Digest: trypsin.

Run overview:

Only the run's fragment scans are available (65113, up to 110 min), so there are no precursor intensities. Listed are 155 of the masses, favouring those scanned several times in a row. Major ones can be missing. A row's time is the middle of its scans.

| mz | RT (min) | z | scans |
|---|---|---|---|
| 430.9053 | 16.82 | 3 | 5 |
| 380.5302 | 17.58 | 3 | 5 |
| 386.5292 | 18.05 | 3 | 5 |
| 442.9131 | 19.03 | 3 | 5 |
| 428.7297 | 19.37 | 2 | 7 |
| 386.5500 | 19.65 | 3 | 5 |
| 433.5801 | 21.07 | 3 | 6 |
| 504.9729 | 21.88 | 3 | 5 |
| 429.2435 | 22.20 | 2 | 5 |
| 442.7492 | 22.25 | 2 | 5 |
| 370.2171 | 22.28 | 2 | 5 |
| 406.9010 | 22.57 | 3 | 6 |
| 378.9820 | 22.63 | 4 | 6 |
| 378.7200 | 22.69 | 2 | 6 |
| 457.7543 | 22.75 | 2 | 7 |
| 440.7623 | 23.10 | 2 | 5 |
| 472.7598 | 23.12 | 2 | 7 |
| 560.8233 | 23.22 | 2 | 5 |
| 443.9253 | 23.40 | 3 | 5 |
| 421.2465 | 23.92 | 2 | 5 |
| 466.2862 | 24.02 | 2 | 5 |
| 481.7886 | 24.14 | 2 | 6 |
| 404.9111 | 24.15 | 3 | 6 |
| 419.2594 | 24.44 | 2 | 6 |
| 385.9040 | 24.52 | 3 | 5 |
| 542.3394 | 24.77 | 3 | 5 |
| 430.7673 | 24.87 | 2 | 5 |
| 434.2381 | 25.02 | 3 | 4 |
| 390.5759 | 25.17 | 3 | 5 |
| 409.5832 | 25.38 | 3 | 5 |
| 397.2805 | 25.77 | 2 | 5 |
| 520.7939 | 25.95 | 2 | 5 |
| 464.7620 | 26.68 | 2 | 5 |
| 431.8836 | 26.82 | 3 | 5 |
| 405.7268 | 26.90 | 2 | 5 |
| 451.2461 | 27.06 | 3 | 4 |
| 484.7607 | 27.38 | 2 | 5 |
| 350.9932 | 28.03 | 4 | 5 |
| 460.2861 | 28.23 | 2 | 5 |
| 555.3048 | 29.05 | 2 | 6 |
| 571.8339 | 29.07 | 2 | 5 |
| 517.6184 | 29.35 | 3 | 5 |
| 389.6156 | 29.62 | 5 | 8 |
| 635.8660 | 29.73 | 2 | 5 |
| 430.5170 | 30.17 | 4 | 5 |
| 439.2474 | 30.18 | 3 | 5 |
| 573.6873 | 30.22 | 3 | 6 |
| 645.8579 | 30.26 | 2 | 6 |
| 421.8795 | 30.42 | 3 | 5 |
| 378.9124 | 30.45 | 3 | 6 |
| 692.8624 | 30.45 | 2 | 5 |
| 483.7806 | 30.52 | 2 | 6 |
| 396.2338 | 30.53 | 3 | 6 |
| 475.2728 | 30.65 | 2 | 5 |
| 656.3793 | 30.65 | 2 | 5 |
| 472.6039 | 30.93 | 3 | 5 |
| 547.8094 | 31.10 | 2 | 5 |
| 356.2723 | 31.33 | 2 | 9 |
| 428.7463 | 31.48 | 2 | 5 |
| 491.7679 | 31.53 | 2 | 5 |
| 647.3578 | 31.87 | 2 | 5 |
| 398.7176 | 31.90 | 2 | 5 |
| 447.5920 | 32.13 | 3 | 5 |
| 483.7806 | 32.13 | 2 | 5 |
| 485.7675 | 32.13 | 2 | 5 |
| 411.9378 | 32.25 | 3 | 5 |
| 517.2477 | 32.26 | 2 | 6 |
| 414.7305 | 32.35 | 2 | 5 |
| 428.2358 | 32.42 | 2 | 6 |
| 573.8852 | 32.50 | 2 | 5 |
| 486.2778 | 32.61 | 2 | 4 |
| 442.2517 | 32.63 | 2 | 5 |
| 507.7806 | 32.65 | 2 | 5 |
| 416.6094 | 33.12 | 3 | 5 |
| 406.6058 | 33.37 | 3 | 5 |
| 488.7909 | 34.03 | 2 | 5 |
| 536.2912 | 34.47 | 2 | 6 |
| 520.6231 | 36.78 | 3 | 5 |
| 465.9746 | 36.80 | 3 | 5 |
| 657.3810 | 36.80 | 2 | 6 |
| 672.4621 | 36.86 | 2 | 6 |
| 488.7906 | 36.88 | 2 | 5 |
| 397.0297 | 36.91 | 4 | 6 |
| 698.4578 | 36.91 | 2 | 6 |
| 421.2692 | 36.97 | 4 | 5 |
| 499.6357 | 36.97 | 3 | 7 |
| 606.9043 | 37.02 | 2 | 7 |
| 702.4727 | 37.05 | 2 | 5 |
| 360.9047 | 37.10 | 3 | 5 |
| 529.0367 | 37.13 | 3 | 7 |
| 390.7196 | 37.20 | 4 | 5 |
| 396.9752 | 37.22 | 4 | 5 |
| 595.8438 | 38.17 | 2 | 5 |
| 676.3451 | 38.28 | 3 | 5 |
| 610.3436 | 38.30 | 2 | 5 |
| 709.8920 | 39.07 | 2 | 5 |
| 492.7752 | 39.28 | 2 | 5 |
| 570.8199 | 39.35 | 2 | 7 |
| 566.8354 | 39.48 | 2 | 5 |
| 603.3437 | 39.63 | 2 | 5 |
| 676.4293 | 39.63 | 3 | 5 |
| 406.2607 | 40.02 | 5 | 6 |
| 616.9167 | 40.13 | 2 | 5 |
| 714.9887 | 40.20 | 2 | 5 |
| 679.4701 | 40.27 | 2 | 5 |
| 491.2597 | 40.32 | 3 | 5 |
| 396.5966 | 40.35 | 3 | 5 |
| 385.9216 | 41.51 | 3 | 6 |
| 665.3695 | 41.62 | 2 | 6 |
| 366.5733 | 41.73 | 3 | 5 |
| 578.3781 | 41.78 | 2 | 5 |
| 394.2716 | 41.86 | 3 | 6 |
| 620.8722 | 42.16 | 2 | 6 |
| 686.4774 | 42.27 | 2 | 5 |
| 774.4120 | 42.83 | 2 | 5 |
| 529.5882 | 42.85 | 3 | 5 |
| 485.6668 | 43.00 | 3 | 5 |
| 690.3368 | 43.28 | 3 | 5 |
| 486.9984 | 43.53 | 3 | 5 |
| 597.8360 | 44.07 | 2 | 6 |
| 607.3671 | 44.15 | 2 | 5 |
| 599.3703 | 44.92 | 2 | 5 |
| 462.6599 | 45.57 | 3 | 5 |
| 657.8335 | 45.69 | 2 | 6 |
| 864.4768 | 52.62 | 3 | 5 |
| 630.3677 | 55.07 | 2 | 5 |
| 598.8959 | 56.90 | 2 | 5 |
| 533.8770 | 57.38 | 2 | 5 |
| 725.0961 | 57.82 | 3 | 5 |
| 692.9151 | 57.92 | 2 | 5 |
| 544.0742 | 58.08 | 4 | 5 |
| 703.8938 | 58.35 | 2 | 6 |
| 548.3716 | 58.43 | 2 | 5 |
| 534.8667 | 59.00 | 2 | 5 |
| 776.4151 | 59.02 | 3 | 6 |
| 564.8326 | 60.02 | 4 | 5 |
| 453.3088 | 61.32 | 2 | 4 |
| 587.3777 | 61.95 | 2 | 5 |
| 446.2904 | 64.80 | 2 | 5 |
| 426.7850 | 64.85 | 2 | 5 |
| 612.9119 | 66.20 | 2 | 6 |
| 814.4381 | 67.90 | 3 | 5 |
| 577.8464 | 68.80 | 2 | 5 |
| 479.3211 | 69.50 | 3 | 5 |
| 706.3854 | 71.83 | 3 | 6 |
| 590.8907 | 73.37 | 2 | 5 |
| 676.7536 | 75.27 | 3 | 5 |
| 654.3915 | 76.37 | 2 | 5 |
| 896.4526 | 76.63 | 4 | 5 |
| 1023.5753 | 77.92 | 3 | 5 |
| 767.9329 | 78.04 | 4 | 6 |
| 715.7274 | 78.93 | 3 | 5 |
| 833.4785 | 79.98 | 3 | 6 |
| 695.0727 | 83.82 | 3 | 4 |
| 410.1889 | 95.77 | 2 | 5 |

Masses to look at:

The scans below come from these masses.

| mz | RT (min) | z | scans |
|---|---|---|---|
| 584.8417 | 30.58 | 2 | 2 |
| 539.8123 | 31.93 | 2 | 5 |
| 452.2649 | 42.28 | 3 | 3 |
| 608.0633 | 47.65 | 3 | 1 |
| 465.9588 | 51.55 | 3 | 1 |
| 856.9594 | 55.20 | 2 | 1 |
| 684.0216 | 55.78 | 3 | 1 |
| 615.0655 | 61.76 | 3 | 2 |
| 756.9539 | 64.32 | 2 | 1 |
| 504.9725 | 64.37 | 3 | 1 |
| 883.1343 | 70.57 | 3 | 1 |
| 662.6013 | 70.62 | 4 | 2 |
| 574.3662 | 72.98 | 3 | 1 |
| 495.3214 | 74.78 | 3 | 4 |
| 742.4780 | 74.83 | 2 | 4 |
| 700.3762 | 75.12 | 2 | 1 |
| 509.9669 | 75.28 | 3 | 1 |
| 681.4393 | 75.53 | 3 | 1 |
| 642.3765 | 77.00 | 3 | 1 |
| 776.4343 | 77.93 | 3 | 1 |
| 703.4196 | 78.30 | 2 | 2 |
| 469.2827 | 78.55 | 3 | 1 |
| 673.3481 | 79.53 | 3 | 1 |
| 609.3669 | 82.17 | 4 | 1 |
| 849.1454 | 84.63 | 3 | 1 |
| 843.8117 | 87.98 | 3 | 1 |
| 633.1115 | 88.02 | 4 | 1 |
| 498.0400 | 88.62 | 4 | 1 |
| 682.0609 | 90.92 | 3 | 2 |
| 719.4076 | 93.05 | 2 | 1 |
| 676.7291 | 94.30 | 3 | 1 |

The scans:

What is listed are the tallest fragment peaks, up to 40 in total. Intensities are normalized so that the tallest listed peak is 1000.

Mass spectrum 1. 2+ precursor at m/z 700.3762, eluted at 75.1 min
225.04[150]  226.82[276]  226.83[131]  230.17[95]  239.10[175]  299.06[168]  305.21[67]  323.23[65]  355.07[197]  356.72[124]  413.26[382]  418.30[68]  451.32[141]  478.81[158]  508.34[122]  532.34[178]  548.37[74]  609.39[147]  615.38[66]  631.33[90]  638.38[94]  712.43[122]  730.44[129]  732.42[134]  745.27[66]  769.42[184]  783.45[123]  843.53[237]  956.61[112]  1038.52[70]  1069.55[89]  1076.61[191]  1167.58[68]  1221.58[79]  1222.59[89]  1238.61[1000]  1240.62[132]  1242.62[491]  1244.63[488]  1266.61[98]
Suggested sequence: [TMTpro]-GLYMWGGVGR
Conf.: 0.90
Peaks accounted for: 769.42 b4; 638.38 b3; 631.33 y6; 1069.55 b7; 1038.52 y9; 305.21 whole tag

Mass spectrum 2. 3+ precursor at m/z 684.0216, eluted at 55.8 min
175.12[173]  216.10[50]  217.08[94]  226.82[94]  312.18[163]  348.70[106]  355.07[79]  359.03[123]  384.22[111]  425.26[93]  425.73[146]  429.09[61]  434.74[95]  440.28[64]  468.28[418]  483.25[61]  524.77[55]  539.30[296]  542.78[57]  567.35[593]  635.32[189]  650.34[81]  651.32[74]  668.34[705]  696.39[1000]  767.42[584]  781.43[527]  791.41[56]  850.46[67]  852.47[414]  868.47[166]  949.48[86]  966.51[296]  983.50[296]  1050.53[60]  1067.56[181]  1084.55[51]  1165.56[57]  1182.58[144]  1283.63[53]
Suggested sequence: [TMTpro]-YVEATDTNAIENLHR
Conf.: 0.99
Peaks accounted for: 696.39 b3; 668.34 y5; 567.35 b2; 767.42 b4; 781.43 y6; 468.28 b1; 852.47 y7; 966.51 y8; 983.50 b6; 539.30 y4; 1067.56 y9; 175.12 y1; 868.47 b5; 312.18 y2; 1182.58 y10; 217.08 internal-TD; 425.26 y3; 949.48 y8-NH3; 650.34 y5-H2O; 651.32 y5-NH3; 850.46 b5-H2O; 440.28 a1; 1050.53 y9-NH3; 1165.56 y10-NH3; 1283.63 y11; 1084.55 b7; 216.10 internal-TN

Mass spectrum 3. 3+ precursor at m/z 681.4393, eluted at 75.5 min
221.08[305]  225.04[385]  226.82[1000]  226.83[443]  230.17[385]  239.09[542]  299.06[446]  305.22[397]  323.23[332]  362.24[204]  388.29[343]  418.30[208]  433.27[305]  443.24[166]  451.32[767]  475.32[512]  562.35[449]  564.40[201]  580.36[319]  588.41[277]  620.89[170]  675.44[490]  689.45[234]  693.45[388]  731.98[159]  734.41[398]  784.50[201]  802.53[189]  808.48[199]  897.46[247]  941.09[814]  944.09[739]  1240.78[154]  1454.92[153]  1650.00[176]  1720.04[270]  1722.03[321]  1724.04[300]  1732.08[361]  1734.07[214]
Suggested sequence: [TMTpro]-GLITIK[TMTpro]DIEK[TMTpro]
Conf.: 0.99
Peaks accounted for: 451.32 y1; 475.32 b2; 675.44 b7(2+); 562.35 y2-H2O; 305.22 whole tag; 693.45 y3; 580.36 y2; 588.41 b3; 689.45 b4; 362.24 b1; 784.50 y8(2+); 808.48 y4; 802.53 b5; 620.89 y5(2+); 731.98 b8(2+); 1240.78 y5; 1454.92 y7

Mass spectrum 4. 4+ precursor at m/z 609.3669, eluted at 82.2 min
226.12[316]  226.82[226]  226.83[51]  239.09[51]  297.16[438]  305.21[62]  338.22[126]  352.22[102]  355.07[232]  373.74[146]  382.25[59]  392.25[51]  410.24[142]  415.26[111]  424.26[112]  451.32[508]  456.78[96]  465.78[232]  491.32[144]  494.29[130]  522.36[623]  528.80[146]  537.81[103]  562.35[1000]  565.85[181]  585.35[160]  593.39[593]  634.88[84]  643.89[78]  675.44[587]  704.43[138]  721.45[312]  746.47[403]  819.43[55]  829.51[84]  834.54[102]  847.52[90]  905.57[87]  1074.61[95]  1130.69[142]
Suggested sequence: [TMTpro]-SVAIATTGSLVPQALQAAK[TMTpro]
Conf.: 0.99
Peaks accounted for: 562.35 b3; 522.36 y2; 593.39 y3; 675.44 b4; 451.32 y1; 297.16 internal-PQA; 746.47 b5; 226.12 internal-PQ; 721.45 y4; 565.85 y8(2+); 491.32 b2; 410.24 internal-PQAL; 1130.69 y8; 704.43 y4-NH3; 834.54 y5; 1074.61 b9-H2O; 847.52 b6; 905.57 y6; 829.51 b6-H2O; 305.21 whole tag; 392.25 b1

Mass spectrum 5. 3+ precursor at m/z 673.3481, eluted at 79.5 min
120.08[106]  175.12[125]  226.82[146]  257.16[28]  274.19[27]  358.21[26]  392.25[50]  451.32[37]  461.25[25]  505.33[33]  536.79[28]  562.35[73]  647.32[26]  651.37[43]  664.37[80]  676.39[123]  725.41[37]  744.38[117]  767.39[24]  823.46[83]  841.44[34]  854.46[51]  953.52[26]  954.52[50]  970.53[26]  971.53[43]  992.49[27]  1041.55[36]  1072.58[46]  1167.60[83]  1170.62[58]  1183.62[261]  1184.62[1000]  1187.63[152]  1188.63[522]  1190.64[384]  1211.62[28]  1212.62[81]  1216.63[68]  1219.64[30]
Suggested sequence: [TMTpro]-GISYETATFPWAASGR
Conf.: 0.90
Peaks accounted for: 175.12 y1; 744.38 y7; 120.08 imm. F; 562.35 b3; 854.46 b5; 725.41 b4; 992.49 y9; 647.32 y6; 461.25 y5
Probable second peptide in the scan: [TMTpro]-SLGNFFTVR, 2+, precursor 672.88. Ions: 274.19 y2; 505.33 b2; 676.39 b4; 823.46 b5; 953.52 y8; 970.53 b6

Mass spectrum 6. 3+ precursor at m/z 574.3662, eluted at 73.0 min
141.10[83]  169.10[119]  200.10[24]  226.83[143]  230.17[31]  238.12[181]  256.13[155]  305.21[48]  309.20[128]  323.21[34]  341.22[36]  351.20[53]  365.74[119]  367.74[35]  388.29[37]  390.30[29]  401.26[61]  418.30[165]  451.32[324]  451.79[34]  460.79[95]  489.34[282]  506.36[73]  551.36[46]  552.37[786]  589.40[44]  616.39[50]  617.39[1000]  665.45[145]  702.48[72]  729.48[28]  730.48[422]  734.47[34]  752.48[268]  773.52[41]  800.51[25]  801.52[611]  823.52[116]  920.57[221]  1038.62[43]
Suggested sequence: [TMTpro]-LAQLAPASITK[TMTpro]
Conf.: 0.99
Peaks accounted for: 617.39 b3; 552.37 y2; 801.52 b5; 730.48 b4; 451.32 y1; 489.34 b2; 752.48 y4; 920.57 y6; 238.12 internal-PAS-H2O; 418.30 b1; 256.13 internal-PAS; 665.45 y3; 169.10 internal-AP; 823.52 y5; 460.79 y6(2+); 141.10 internal-AP-CO; 702.48 a4; 305.21 whole tag; 589.40 a3; 1038.62 b8-H2O; 773.52 a5; 367.74 y4-H2O(2+); 734.47 y4-H2O; 451.79 y6-H2O(2+); 390.30 a1; 200.10 internal-AQ

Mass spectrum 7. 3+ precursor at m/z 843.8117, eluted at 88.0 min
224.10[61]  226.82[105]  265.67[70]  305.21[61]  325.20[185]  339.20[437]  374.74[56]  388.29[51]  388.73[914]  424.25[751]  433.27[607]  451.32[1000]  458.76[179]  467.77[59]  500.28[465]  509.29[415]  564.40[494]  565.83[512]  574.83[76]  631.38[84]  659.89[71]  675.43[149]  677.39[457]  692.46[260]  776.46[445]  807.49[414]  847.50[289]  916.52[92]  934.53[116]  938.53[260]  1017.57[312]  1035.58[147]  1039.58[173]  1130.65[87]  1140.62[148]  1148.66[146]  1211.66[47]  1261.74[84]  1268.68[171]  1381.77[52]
Suggested sequence: [TMTpro]-QPFVASTLLGATTMDQLK[TMTpro]
Conf.: 0.99
Peaks accounted for: 451.32 y1; 433.27 b1; 564.40 y2; 677.39 b3; 776.46 b4; 807.49 y4; 1017.57 b7-H2O; 847.50 b5; 692.46 y3; 938.53 y5; 1039.58 y6; 1268.68 y9; 675.43 y3-NH3; 1140.62 y7; 1035.58 b7; 1148.66 b8; 934.53 b6; 916.52 b6-H2O; 1130.65 b8-H2O; 1261.74 b9; 305.21 whole tag; 1381.77 y10; 1211.66 y8

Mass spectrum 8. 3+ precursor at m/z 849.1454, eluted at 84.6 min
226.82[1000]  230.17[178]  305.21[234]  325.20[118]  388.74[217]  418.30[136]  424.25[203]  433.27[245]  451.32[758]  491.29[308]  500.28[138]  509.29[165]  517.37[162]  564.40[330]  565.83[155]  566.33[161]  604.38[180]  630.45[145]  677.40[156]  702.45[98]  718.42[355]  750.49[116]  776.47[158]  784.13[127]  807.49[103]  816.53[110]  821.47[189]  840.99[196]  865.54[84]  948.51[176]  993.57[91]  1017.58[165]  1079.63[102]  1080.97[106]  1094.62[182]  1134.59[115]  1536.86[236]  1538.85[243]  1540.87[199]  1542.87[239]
Relative to scan 7, the neutral mass is about 16.00 Da heavier. Recurring here: that scan's b1, b3, b4, y1, y2 and y4.
Suggested sequence: [TMTpro]-QPFVASTLLGATTM[Oxidation]DQLK[TMTpro]
Conf.: 0.90
Peaks accounted for: 451.32 y1; 564.40 y2; 433.27 b1; 305.21 whole tag; 1017.58 b7-H2O; 776.47 b4; 677.40 b3; 807.49 y4

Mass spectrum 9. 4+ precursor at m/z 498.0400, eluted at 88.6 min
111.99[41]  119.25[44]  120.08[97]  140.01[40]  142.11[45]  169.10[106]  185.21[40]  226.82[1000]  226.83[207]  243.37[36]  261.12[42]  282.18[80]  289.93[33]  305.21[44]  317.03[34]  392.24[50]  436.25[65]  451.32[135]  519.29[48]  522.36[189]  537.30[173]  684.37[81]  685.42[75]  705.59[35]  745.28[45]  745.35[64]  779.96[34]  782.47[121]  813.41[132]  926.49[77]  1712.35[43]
Suggested sequence: [TMTpro]-MTFELPALPYAK[TMTpro]
Conf.: 0.99
Peaks accounted for: 522.36 y2; 537.30 b2; 451.32 y1; 813.41 b4; 782.47 y4; 120.08 imm. F; 684.37 b3; 282.18 internal-LPA; 926.49 b5; 685.42 y3; 436.25 b1; 519.29 b2-H2O; 305.21 whole tag

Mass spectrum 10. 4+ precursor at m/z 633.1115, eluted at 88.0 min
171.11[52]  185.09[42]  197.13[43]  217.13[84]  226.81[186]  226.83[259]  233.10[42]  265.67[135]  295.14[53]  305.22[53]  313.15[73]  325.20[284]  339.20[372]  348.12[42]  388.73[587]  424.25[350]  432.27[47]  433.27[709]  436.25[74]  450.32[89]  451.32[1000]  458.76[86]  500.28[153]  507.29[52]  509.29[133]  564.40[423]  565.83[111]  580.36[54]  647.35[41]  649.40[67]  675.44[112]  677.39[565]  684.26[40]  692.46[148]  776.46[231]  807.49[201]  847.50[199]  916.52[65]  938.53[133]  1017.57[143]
The same neutral mass as scan 7, at another charge and at about the same time. The peaks in common include that scan's b3, b4, b5, y1, y2, y3, y4 and y5.
Suggested sequence: [TMTpro]-QPFVASTLLGATTMDQLK[TMTpro]
Conf.: 0.99
Peaks accounted for: 451.32 y1; 433.27 b1; 677.39 b3; 564.40 y2; 776.46 b4; 807.49 y4; 847.50 b5; 692.46 y3; 1017.57 b7-H2O; 938.53 y5; 675.44 y3-NH3; 649.40 a3; 916.52 b6-H2O; 305.22 whole tag; 171.11 internal-VA; 348.12 internal-TMD; 233.10 internal-TM

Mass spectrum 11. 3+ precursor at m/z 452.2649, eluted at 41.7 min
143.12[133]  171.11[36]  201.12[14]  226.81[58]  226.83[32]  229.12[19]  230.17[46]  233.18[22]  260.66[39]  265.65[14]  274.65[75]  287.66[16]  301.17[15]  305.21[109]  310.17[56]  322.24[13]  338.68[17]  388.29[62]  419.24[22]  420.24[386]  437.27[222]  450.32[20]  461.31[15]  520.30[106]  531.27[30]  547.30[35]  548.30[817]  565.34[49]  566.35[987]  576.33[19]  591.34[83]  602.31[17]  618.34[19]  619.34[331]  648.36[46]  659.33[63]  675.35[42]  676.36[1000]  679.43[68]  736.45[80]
Suggested sequence: [TMTpro]-DQAGIDK[TMTpro]
Conf.: 0.99
Peaks accounted for: 676.36 b4; 566.35 y2; 548.30 b2; 420.24 b1; 619.34 b3; 143.12 internal-GI-CO; 305.21 whole tag; 520.30 a2; 591.34 a3; 736.45 y4; 679.43 y3; 659.33 b4-NH3; 648.36 a4; 171.11 internal-GI; 531.27 b2-NH3; 229.12 internal-ID; 602.31 b3-NH3; 201.12 internal-ID-CO

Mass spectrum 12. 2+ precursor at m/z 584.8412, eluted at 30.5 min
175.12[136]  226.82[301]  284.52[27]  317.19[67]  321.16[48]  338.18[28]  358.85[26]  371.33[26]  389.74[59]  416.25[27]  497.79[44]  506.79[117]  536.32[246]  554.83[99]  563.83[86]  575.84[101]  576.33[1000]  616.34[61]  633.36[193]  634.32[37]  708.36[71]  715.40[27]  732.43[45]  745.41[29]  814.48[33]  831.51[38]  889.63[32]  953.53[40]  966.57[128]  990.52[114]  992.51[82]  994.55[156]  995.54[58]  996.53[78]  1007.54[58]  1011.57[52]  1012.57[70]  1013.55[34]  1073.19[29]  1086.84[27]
Suggested sequence: [TMTpro]-RGDVVYR
Conf.: 0.95
Peaks accounted for: 576.33 prec-NH3(2+); 536.32 y4; 633.36 b3; 994.55 b6; 175.12 y1; 966.57 a6; 575.84 prec-H2O(2+); 708.36 y6; 616.34 b3-NH3; 321.16 y2-NH3; 732.43 b4; 497.79 b6(2+); 831.51 b5; 634.32 y5-NH3; 814.48 b5-NH3; 338.18 y2; 715.40 b4-NH3; 416.25 b5(2+)

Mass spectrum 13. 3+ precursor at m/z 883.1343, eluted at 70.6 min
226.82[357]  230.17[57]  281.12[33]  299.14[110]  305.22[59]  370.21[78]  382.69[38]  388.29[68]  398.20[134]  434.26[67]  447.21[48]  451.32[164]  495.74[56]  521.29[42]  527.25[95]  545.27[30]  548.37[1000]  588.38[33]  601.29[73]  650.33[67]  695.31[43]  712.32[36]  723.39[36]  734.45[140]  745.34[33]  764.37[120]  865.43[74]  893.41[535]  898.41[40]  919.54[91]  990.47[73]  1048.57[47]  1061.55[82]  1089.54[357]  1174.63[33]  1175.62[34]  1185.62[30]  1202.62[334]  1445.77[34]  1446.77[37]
Suggested sequence: [TMTpro]-ESENEPVIPSNVEGQWPK[TMTpro]
Conf.: 0.99
Peaks accounted for: 548.37 y2; 893.41 b5; 1089.54 b7; 1202.62 b8; 451.32 y1; 734.45 y3; 398.20 internal-PSNV; 764.37 b4; 299.14 internal-PSN; 527.25 internal-PSNVE; 919.54 y5; 1061.55 a7; 865.43 a5; 990.47 b6; 434.26 b1; 650.33 b3; 305.22 whole tag; 1048.57 y6; 521.29 b2; 1446.77 y10 M+1; 723.39 y10(2+); 1445.77 y10; 1174.63 a8; 281.12 internal-PSN-H2O

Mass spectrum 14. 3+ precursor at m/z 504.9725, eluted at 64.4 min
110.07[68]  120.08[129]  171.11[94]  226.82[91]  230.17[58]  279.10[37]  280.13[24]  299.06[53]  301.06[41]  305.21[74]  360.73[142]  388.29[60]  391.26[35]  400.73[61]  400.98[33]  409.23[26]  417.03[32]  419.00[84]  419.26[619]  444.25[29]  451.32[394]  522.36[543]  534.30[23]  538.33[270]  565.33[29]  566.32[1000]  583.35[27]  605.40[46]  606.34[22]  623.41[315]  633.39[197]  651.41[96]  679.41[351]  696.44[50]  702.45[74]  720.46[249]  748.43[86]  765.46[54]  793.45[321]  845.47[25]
Suggested sequence: [TMTpro]-NFLNPTAK[TMTpro]
Conf.: 0.99
Peaks accounted for: 566.32 b2; 419.26 b1; 522.36 y2; 451.32 y1; 679.41 b3; 793.45 b4; 623.41 y3; 538.33 a2; 720.46 y4; 360.73 y4(2+); 120.08 imm. F; 651.41 a3; 702.45 y4-H2O; 305.21 whole tag; 765.46 a4; 605.40 y3-H2O; 391.26 a1

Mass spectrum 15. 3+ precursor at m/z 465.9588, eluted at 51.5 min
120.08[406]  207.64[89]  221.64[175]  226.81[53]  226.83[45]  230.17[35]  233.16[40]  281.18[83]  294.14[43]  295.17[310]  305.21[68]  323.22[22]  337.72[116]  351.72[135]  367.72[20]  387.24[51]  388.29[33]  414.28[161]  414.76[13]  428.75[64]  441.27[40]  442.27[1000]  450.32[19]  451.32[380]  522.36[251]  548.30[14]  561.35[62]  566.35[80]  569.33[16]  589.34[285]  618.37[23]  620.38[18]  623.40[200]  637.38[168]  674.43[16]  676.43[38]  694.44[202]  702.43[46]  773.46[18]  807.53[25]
Suggested sequence: [TMTpro]-HFLATAK[TMTpro]
Conf.: 0.99
Peaks accounted for: 442.27 b1; 120.08 imm. F; 451.32 y1; 295.17 b2(2+); 589.34 b2; 522.36 y2; 694.44 y4; 623.40 y3; 221.64 b1(2+); 414.28 a1; 351.72 b3(2+); 305.21 whole tag; 428.75 b5-H2O(2+); 561.35 a2; 387.24 b4(2+); 702.43 b3; 676.43 y4-H2O; 807.53 y5; 773.46 b4; 674.43 a3

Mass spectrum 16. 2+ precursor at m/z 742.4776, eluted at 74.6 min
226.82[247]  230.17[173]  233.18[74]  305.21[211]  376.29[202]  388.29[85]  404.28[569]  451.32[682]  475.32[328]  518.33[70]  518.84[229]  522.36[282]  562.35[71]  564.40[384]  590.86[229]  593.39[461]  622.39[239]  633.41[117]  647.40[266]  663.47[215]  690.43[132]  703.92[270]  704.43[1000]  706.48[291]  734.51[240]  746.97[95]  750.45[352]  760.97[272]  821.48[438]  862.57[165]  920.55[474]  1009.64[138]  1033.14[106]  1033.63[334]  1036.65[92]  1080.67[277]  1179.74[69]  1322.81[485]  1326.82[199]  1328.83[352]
Suggested sequence: [TMTpro]-VAFQAVIK[TMTpro]
Conf.: 0.99
Peaks accounted for: 451.32 y1; 404.28 b1; 920.55 b6; 821.48 b5; 564.40 y2; 750.45 b4; 1033.63 b7; 475.32 b2; 1080.67 y7; 734.51 y4; 622.39 b3; 663.47 y3; 305.21 whole tag; 376.29 a1; 862.57 y5; 1009.64 y6

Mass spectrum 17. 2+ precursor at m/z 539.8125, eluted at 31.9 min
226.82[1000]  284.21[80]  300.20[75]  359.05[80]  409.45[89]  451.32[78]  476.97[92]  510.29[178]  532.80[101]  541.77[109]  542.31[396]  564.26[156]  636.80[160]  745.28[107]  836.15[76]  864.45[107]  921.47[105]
Suggested sequence: unknown

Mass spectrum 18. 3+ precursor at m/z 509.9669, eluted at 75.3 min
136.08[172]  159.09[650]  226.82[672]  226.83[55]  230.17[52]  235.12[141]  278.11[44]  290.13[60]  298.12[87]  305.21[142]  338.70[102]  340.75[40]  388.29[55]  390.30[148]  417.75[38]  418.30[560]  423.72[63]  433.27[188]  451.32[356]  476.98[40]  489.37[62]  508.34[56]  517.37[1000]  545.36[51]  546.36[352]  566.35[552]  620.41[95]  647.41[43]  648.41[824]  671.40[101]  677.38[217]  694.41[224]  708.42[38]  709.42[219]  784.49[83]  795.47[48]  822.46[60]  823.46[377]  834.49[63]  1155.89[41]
Suggested sequence: [TMTpro]-LVMWQDK[TMTpro]
Conf.: 0.99
Peaks accounted for: 517.37 b2; 648.41 b3; 159.09 imm. W; 418.30 b1; 566.35 y2; 451.32 y1; 694.41 y3; 677.38 y3-NH3; 390.30 a1; 305.21 whole tag; 338.70 y3-H2O(2+); 620.41 a3; 834.49 b4; 489.37 a2

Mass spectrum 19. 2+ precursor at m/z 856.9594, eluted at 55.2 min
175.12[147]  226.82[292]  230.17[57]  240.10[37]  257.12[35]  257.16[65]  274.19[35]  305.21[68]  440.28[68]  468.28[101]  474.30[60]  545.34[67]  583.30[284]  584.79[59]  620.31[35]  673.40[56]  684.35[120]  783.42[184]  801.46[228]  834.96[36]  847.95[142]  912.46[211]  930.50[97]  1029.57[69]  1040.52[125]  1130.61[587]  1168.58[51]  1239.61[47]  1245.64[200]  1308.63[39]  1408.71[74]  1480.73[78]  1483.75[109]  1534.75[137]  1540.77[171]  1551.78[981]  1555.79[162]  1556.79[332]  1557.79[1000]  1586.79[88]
Suggested sequence: [TMTpro]-YDTVEQQASIVR
Conf.: 0.99
Peaks accounted for: 1130.61 y10; 583.30 b2; 801.46 y7; 912.46 b5; 1245.64 y11; 783.42 b4; 175.12 y1; 847.95 prec-H2O(2+); 1040.52 b6; 684.35 b3; 468.28 b1; 930.50 y8; 1029.57 y9; 305.21 whole tag; 440.28 a1; 545.34 y5; 257.16 y2-NH3; 474.30 y4; 673.40 y6; 1168.58 b7; 1239.61 b8; 1308.63 b9-H2O; 274.19 y2; 257.12 internal-QQ

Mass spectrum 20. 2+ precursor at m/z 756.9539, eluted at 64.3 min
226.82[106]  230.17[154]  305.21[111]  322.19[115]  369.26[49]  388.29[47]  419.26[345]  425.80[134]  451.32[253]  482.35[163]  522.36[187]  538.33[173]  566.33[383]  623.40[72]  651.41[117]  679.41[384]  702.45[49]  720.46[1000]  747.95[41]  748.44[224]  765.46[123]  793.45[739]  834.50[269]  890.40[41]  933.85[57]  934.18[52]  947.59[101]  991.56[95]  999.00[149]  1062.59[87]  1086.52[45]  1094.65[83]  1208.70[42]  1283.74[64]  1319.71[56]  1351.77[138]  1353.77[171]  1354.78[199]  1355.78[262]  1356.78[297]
Same neutral mass as scan 14, at another charge and at about the same time. Shared peaks include that scan's b1, b2, b3, b4, y1, y2, y3 and y4.
Suggested sequence: [TMTpro]-NFLNPTAK[TMTpro]
Conf.: 0.99
Peaks accounted for: 720.46 y4; 793.45 b4; 679.41 b3; 566.33 b2; 419.26 b1; 834.50 y5; 451.32 y1; 748.44 prec-NH3(2+); 522.36 y2; 538.33 a2; 765.46 a4; 651.41 a3; 305.21 whole tag; 947.59 y6; 991.56 b6; 1062.59 b7; 1094.65 y7; 623.40 y3; 702.45 y4-H2O; 747.95 prec-H2O(2+)

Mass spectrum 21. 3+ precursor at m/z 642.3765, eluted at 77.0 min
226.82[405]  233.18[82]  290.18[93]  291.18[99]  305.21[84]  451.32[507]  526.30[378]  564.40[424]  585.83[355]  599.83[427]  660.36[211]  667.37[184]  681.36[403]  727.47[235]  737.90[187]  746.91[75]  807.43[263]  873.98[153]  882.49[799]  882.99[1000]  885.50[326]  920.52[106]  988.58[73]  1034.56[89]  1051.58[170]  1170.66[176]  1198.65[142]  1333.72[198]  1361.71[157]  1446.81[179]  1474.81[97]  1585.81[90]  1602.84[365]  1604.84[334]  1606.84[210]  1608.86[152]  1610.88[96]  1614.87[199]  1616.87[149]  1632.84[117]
Suggested sequence: [TMTpro]-SREFINFYLK[TMTpro]
Conf.: 0.99
Peaks accounted for: 451.32 y1; 599.83 b7(2+); 564.40 y2; 681.36 b8(2+); 526.30 b6(2+); 807.43 b4-NH3; 727.47 y3; 660.36 b3-NH3; 1333.72 a8; 737.90 b9(2+); 1446.81 a9; 1170.66 a7; 1051.58 b6; 1361.71 b8; 1198.65 b7; 920.52 b5-NH3; 1474.81 b9; 1034.56 b6-NH3; 305.21 whole tag; 988.58 y5

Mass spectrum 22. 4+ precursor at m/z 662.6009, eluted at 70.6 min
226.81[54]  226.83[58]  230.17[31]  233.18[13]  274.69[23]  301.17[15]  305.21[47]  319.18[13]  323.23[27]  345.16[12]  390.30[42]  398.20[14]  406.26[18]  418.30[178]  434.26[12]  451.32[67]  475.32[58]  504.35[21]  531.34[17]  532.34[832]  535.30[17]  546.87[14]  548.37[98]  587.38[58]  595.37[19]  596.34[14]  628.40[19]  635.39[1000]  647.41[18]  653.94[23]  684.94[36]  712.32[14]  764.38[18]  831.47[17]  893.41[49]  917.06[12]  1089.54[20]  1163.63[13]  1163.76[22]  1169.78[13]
The same neutral mass as scan 13, at another charge and at about the same time. The peaks in common include scan 13's b1, b4, b5, b7, y1 and y2.
Suggested sequence: [TMTpro]-ESENEPVIPSNVEGQWPK[TMTpro]
Conf.: 0.90
Peaks accounted for: 548.37 y2; 451.32 y1; 893.41 b5; 305.21 whole tag; 274.69 y2(2+); 1089.54 b7; 764.38 b4; 406.26 a1; 531.34 y2-NH3; 434.26 b1

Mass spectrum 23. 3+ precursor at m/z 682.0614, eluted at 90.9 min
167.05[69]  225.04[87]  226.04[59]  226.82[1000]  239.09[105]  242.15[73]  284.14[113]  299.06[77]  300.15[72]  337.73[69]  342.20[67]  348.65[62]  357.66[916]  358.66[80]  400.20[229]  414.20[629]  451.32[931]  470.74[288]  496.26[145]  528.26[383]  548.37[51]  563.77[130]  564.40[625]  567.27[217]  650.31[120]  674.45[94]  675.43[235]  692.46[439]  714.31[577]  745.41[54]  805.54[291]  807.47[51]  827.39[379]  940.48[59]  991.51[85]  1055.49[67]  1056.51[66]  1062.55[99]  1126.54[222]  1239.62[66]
Suggested sequence: [TMTpro]-DM[Oxidation]M[Oxidation]LLDALIQLK[TMTpro]
Conf.: 0.99
Peaks accounted for: 451.32 y1; 564.40 y2; 714.31 b3; 692.46 y3; 827.39 b4; 805.54 y4; 675.43 y3-NH3; 1126.54 b7; 567.27 b2; 650.31 b3-CH4SO; 1062.55 b7-CH4SO; 674.45 y3-H2O; 242.15 internal-IQ; 300.15 internal-LDA; 342.20 internal-LLD; 1239.62 b8; 940.48 b5

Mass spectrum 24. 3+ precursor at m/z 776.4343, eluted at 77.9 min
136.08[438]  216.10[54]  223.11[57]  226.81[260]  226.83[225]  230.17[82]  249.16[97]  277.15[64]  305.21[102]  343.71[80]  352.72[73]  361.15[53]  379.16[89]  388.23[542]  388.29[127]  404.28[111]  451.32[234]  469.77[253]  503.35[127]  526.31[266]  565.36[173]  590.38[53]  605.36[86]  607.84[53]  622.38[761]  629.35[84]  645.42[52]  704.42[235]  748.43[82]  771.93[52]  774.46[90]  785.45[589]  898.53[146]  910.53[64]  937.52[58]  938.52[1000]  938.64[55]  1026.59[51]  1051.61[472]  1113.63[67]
Suggested sequence: [TMTpro]-VVSNAYIYSQLYGNK[TMTpro]
Conf.: 0.99
Peaks accounted for: 938.52 b6; 622.38 y3; 785.45 y4; 1051.61 b7; 136.08 imm. Y; 704.42 b4; 451.32 y1; 565.36 y2; 898.53 y5; 503.35 b2; 404.28 b1; 305.21 whole tag; 249.16 internal-YI-CO; 379.16 internal-YSQ; 605.36 y3-NH3; 1113.63 y7; 910.53 a6; 277.15 internal-YI; 216.10 internal-SQ; 361.15 internal-YSQ-H2O; 590.38 b3; 1026.59 y6

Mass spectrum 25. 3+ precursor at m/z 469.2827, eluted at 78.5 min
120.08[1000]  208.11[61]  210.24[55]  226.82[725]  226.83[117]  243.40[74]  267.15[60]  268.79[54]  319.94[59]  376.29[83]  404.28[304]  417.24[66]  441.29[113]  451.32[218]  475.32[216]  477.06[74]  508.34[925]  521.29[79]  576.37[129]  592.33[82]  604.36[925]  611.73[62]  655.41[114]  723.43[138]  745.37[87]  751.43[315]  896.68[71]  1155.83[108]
Suggested sequence: [TMTpro]-VAEFFGK[TMTpro]
Conf.: 0.99
Peaks accounted for: 120.08 imm. F; 508.34 y2; 604.36 b3; 751.43 b4; 404.28 b1; 451.32 y1; 475.32 b2; 723.43 a4; 576.37 a3; 655.41 y3; 376.29 a1

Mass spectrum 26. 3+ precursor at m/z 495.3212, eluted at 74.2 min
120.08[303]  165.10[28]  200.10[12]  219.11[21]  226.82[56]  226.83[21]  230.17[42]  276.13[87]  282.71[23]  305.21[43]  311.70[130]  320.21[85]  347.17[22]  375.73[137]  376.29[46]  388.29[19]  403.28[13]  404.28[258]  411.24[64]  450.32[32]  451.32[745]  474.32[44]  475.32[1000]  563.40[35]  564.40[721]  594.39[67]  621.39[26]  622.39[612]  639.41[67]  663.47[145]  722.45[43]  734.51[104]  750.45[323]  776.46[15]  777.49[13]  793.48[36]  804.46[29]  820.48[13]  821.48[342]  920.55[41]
The same neutral mass as scan 16, at another charge and at about the same time. Recurring here: scan 16's b3, b4, b5, b6, y1, y2, y3 and y4.
Suggested sequence: [TMTpro]-VAFQAVIK[TMTpro]
Conf.: 0.99
Peaks accounted for: 475.32 b2; 451.32 y1; 564.40 y2; 622.39 b3; 821.48 b5; 750.45 b4; 120.08 imm. F; 404.28 b1; 663.47 y3; 734.51 y4; 276.13 internal-FQ; 594.39 a3; 376.29 a1; 722.45 a4; 305.21 whole tag; 920.55 b6; 793.48 a5; 804.46 b5-NH3; 282.71 y2(2+); 347.17 internal-AFQ; 219.11 internal-AF; 200.10 internal-QA

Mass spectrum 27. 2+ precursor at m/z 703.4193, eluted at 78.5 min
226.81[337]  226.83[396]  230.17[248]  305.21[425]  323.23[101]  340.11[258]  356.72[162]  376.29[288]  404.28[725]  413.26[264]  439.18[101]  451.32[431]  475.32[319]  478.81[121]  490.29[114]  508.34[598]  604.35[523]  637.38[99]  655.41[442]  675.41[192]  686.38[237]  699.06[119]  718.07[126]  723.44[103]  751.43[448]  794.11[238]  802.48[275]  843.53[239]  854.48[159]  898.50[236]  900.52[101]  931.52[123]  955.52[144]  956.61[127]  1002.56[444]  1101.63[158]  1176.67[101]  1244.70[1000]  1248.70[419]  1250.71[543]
The same neutral mass as scan 25, at another charge and at about the same time. Shared peaks include scan 25's b1, b2, b4, y1, y2 and y3.
Suggested sequence: [TMTpro]-VAEFFGK[TMTpro]
Conf.: 0.99
Peaks accounted for: 404.28 b1; 508.34 y2; 751.43 b4; 1002.56 y6; 655.41 y3; 451.32 y1; 305.21 whole tag; 475.32 b2; 376.29 a1; 802.48 y4; 898.50 b5; 955.52 b6; 931.52 y5; 723.44 a4

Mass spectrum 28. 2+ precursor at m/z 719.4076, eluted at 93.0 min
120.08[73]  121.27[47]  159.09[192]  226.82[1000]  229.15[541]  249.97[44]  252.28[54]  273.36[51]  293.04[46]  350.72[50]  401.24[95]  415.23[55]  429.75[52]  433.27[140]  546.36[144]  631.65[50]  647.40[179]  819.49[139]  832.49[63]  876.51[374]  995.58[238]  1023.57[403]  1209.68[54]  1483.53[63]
Suggested sequence: [TMTpro]-QLTATGFWPL
Conf.: 0.99
Peaks accounted for: 229.15 y2; 1023.57 b7; 876.51 b6; 995.58 a7; 159.09 imm. W; 647.40 b3; 546.36 b2; 433.27 b1; 819.49 b5; 120.08 imm. F; 415.23 y3

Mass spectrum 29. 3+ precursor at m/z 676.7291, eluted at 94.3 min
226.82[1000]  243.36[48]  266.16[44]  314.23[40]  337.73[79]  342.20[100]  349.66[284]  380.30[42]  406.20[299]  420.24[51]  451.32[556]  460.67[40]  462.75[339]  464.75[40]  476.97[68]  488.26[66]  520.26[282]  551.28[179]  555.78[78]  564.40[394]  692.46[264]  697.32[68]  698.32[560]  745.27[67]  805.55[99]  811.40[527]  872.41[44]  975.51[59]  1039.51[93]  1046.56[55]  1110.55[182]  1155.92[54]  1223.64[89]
Compared with scan 23, the neutral mass is about 16.00 Da lighter. Shared peaks include scan 23's y1, y2, y3 and y4. Moved by the same mass: scan 23's b2 to 551.28, b3 to 698.32, b4 to 811.40, b7 to 1110.55, b8 to 1223.64.
Suggested sequence: [TMTpro]-DMM[Oxidation]LLDALIQLK[TMTpro]
Conf.: 0.95
Peaks accounted for: 698.32 b3; 451.32 y1; 811.40 b4; 564.40 y2; 692.46 y3; 1110.55 b7; 551.28 b2; 342.20 internal-LLD; 805.55 y4; 1039.51 b6; 1223.64 b8; 975.51 b6-CH4SO; 1046.56 b7-CH4SO; 420.24 b1

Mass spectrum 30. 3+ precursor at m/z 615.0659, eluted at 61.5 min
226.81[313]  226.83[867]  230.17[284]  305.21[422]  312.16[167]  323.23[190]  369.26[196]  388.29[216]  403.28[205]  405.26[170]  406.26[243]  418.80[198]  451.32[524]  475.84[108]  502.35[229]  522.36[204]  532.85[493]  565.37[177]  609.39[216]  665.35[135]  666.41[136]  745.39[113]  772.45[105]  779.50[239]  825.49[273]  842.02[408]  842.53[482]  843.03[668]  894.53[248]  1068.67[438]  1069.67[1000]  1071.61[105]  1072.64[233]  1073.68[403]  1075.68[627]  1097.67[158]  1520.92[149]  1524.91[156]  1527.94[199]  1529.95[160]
Suggested sequence: [TMTpro]-K[TMTpro]VIDLTNK[TMTpro]
Conf.: 0.65
Other contenders: [TMTpro]-K[TMTpro]VLDLTNK[TMTpro], probability 0.35
The sequence fits with Ile and with Leu.
Fragments explained for the first candidate: 451.32 y1; 532.85 b4(2+); 305.21 whole tag; 894.53 y5; 779.50 y4; 609.39 prec-NH3(3+); 418.80 b2(2+); 369.26 b1(2+); 565.37 y2; 666.41 y3

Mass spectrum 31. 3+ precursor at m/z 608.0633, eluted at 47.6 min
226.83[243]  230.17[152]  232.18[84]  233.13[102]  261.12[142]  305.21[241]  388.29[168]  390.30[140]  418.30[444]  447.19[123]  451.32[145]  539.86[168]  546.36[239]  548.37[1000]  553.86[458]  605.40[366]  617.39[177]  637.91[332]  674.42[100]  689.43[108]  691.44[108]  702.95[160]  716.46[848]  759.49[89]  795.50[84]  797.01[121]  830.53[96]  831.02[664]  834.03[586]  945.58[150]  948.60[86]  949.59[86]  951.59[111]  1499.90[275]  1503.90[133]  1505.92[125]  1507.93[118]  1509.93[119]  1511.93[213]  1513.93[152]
Suggested sequence: [TMTpro]-IQAGK[TMTpro]PAPK[TMTpro]
Conf.: 0.99
Peaks accounted for: 548.37 y2; 716.46 y4; 553.86 b5(2+); 418.30 b1; 637.91 b7(2+); 305.21 whole tag; 546.36 b2; 617.39 b3; 702.95 y8(2+); 451.32 y1; 390.30 a1; 689.43 internal-QAGK[TMTpro]; 674.42 b4

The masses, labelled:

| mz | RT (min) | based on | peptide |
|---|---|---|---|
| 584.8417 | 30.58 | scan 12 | [TMTpro]-RGDVVYR |
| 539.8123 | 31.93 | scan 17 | not assigned |
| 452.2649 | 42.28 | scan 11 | [TMTpro]-DQAGIDK[TMTpro] |
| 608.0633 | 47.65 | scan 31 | [TMTpro]-IQAGK[TMTpro]PAPK[TMTpro] |
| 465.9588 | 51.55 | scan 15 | [TMTpro]-HFLATAK[TMTpro] |
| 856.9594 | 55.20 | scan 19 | [TMTpro]-YDTVEQQASIVR |
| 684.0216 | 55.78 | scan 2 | [TMTpro]-YVEATDTNAIENLHR |
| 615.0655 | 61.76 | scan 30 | [TMTpro]-K[TMTpro]VIDLTNK[TMTpro] (I or L uncertain) |
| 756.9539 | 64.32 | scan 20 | [TMTpro]-NFLNPTAK[TMTpro] |
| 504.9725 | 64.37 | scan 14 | [TMTpro]-NFLNPTAK[TMTpro] |
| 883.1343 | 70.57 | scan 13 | [TMTpro]-ESENEPVIPSNVEGQWPK[TMTpro] |
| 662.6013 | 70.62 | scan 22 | [TMTpro]-ESENEPVIPSNVEGQWPK[TMTpro] |
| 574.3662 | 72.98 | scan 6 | [TMTpro]-LAQLAPASITK[TMTpro] |
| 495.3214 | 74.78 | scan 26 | [TMTpro]-VAFQAVIK[TMTpro] |
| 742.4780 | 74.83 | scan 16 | [TMTpro]-VAFQAVIK[TMTpro] |
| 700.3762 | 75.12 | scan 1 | [TMTpro]-GLYMWGGVGR |
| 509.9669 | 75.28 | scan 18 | [TMTpro]-LVMWQDK[TMTpro] |
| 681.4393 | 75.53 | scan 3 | [TMTpro]-GLITIK[TMTpro]DIEK[TMTpro] |
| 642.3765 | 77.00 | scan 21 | [TMTpro]-SREFINFYLK[TMTpro] |
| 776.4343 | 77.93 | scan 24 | [TMTpro]-VVSNAYIYSQLYGNK[TMTpro] |
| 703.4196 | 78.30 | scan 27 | [TMTpro]-VAEFFGK[TMTpro] |
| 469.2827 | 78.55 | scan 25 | [TMTpro]-VAEFFGK[TMTpro] |
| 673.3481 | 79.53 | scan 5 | [TMTpro]-GISYETATFPWAASGR |
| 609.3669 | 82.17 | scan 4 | [TMTpro]-SVAIATTGSLVPQALQAAK[TMTpro] |
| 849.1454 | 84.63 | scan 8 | [TMTpro]-QPFVASTLLGATTM[Oxidation]DQLK[TMTpro] |
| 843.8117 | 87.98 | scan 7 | [TMTpro]-QPFVASTLLGATTMDQLK[TMTpro] |
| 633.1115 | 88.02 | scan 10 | [TMTpro]-QPFVASTLLGATTMDQLK[TMTpro] |
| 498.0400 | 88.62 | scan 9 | [TMTpro]-MTFELPALPYAK[TMTpro] |
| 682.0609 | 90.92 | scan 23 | [TMTpro]-DM[Oxidation]M[Oxidation]LLDALIQLK[TMTpro] |
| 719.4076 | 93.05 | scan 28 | [TMTpro]-QLTATGFWPL |
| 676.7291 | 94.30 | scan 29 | [TMTpro]-DMM[Oxidation]LLDALIQLK[TMTpro] |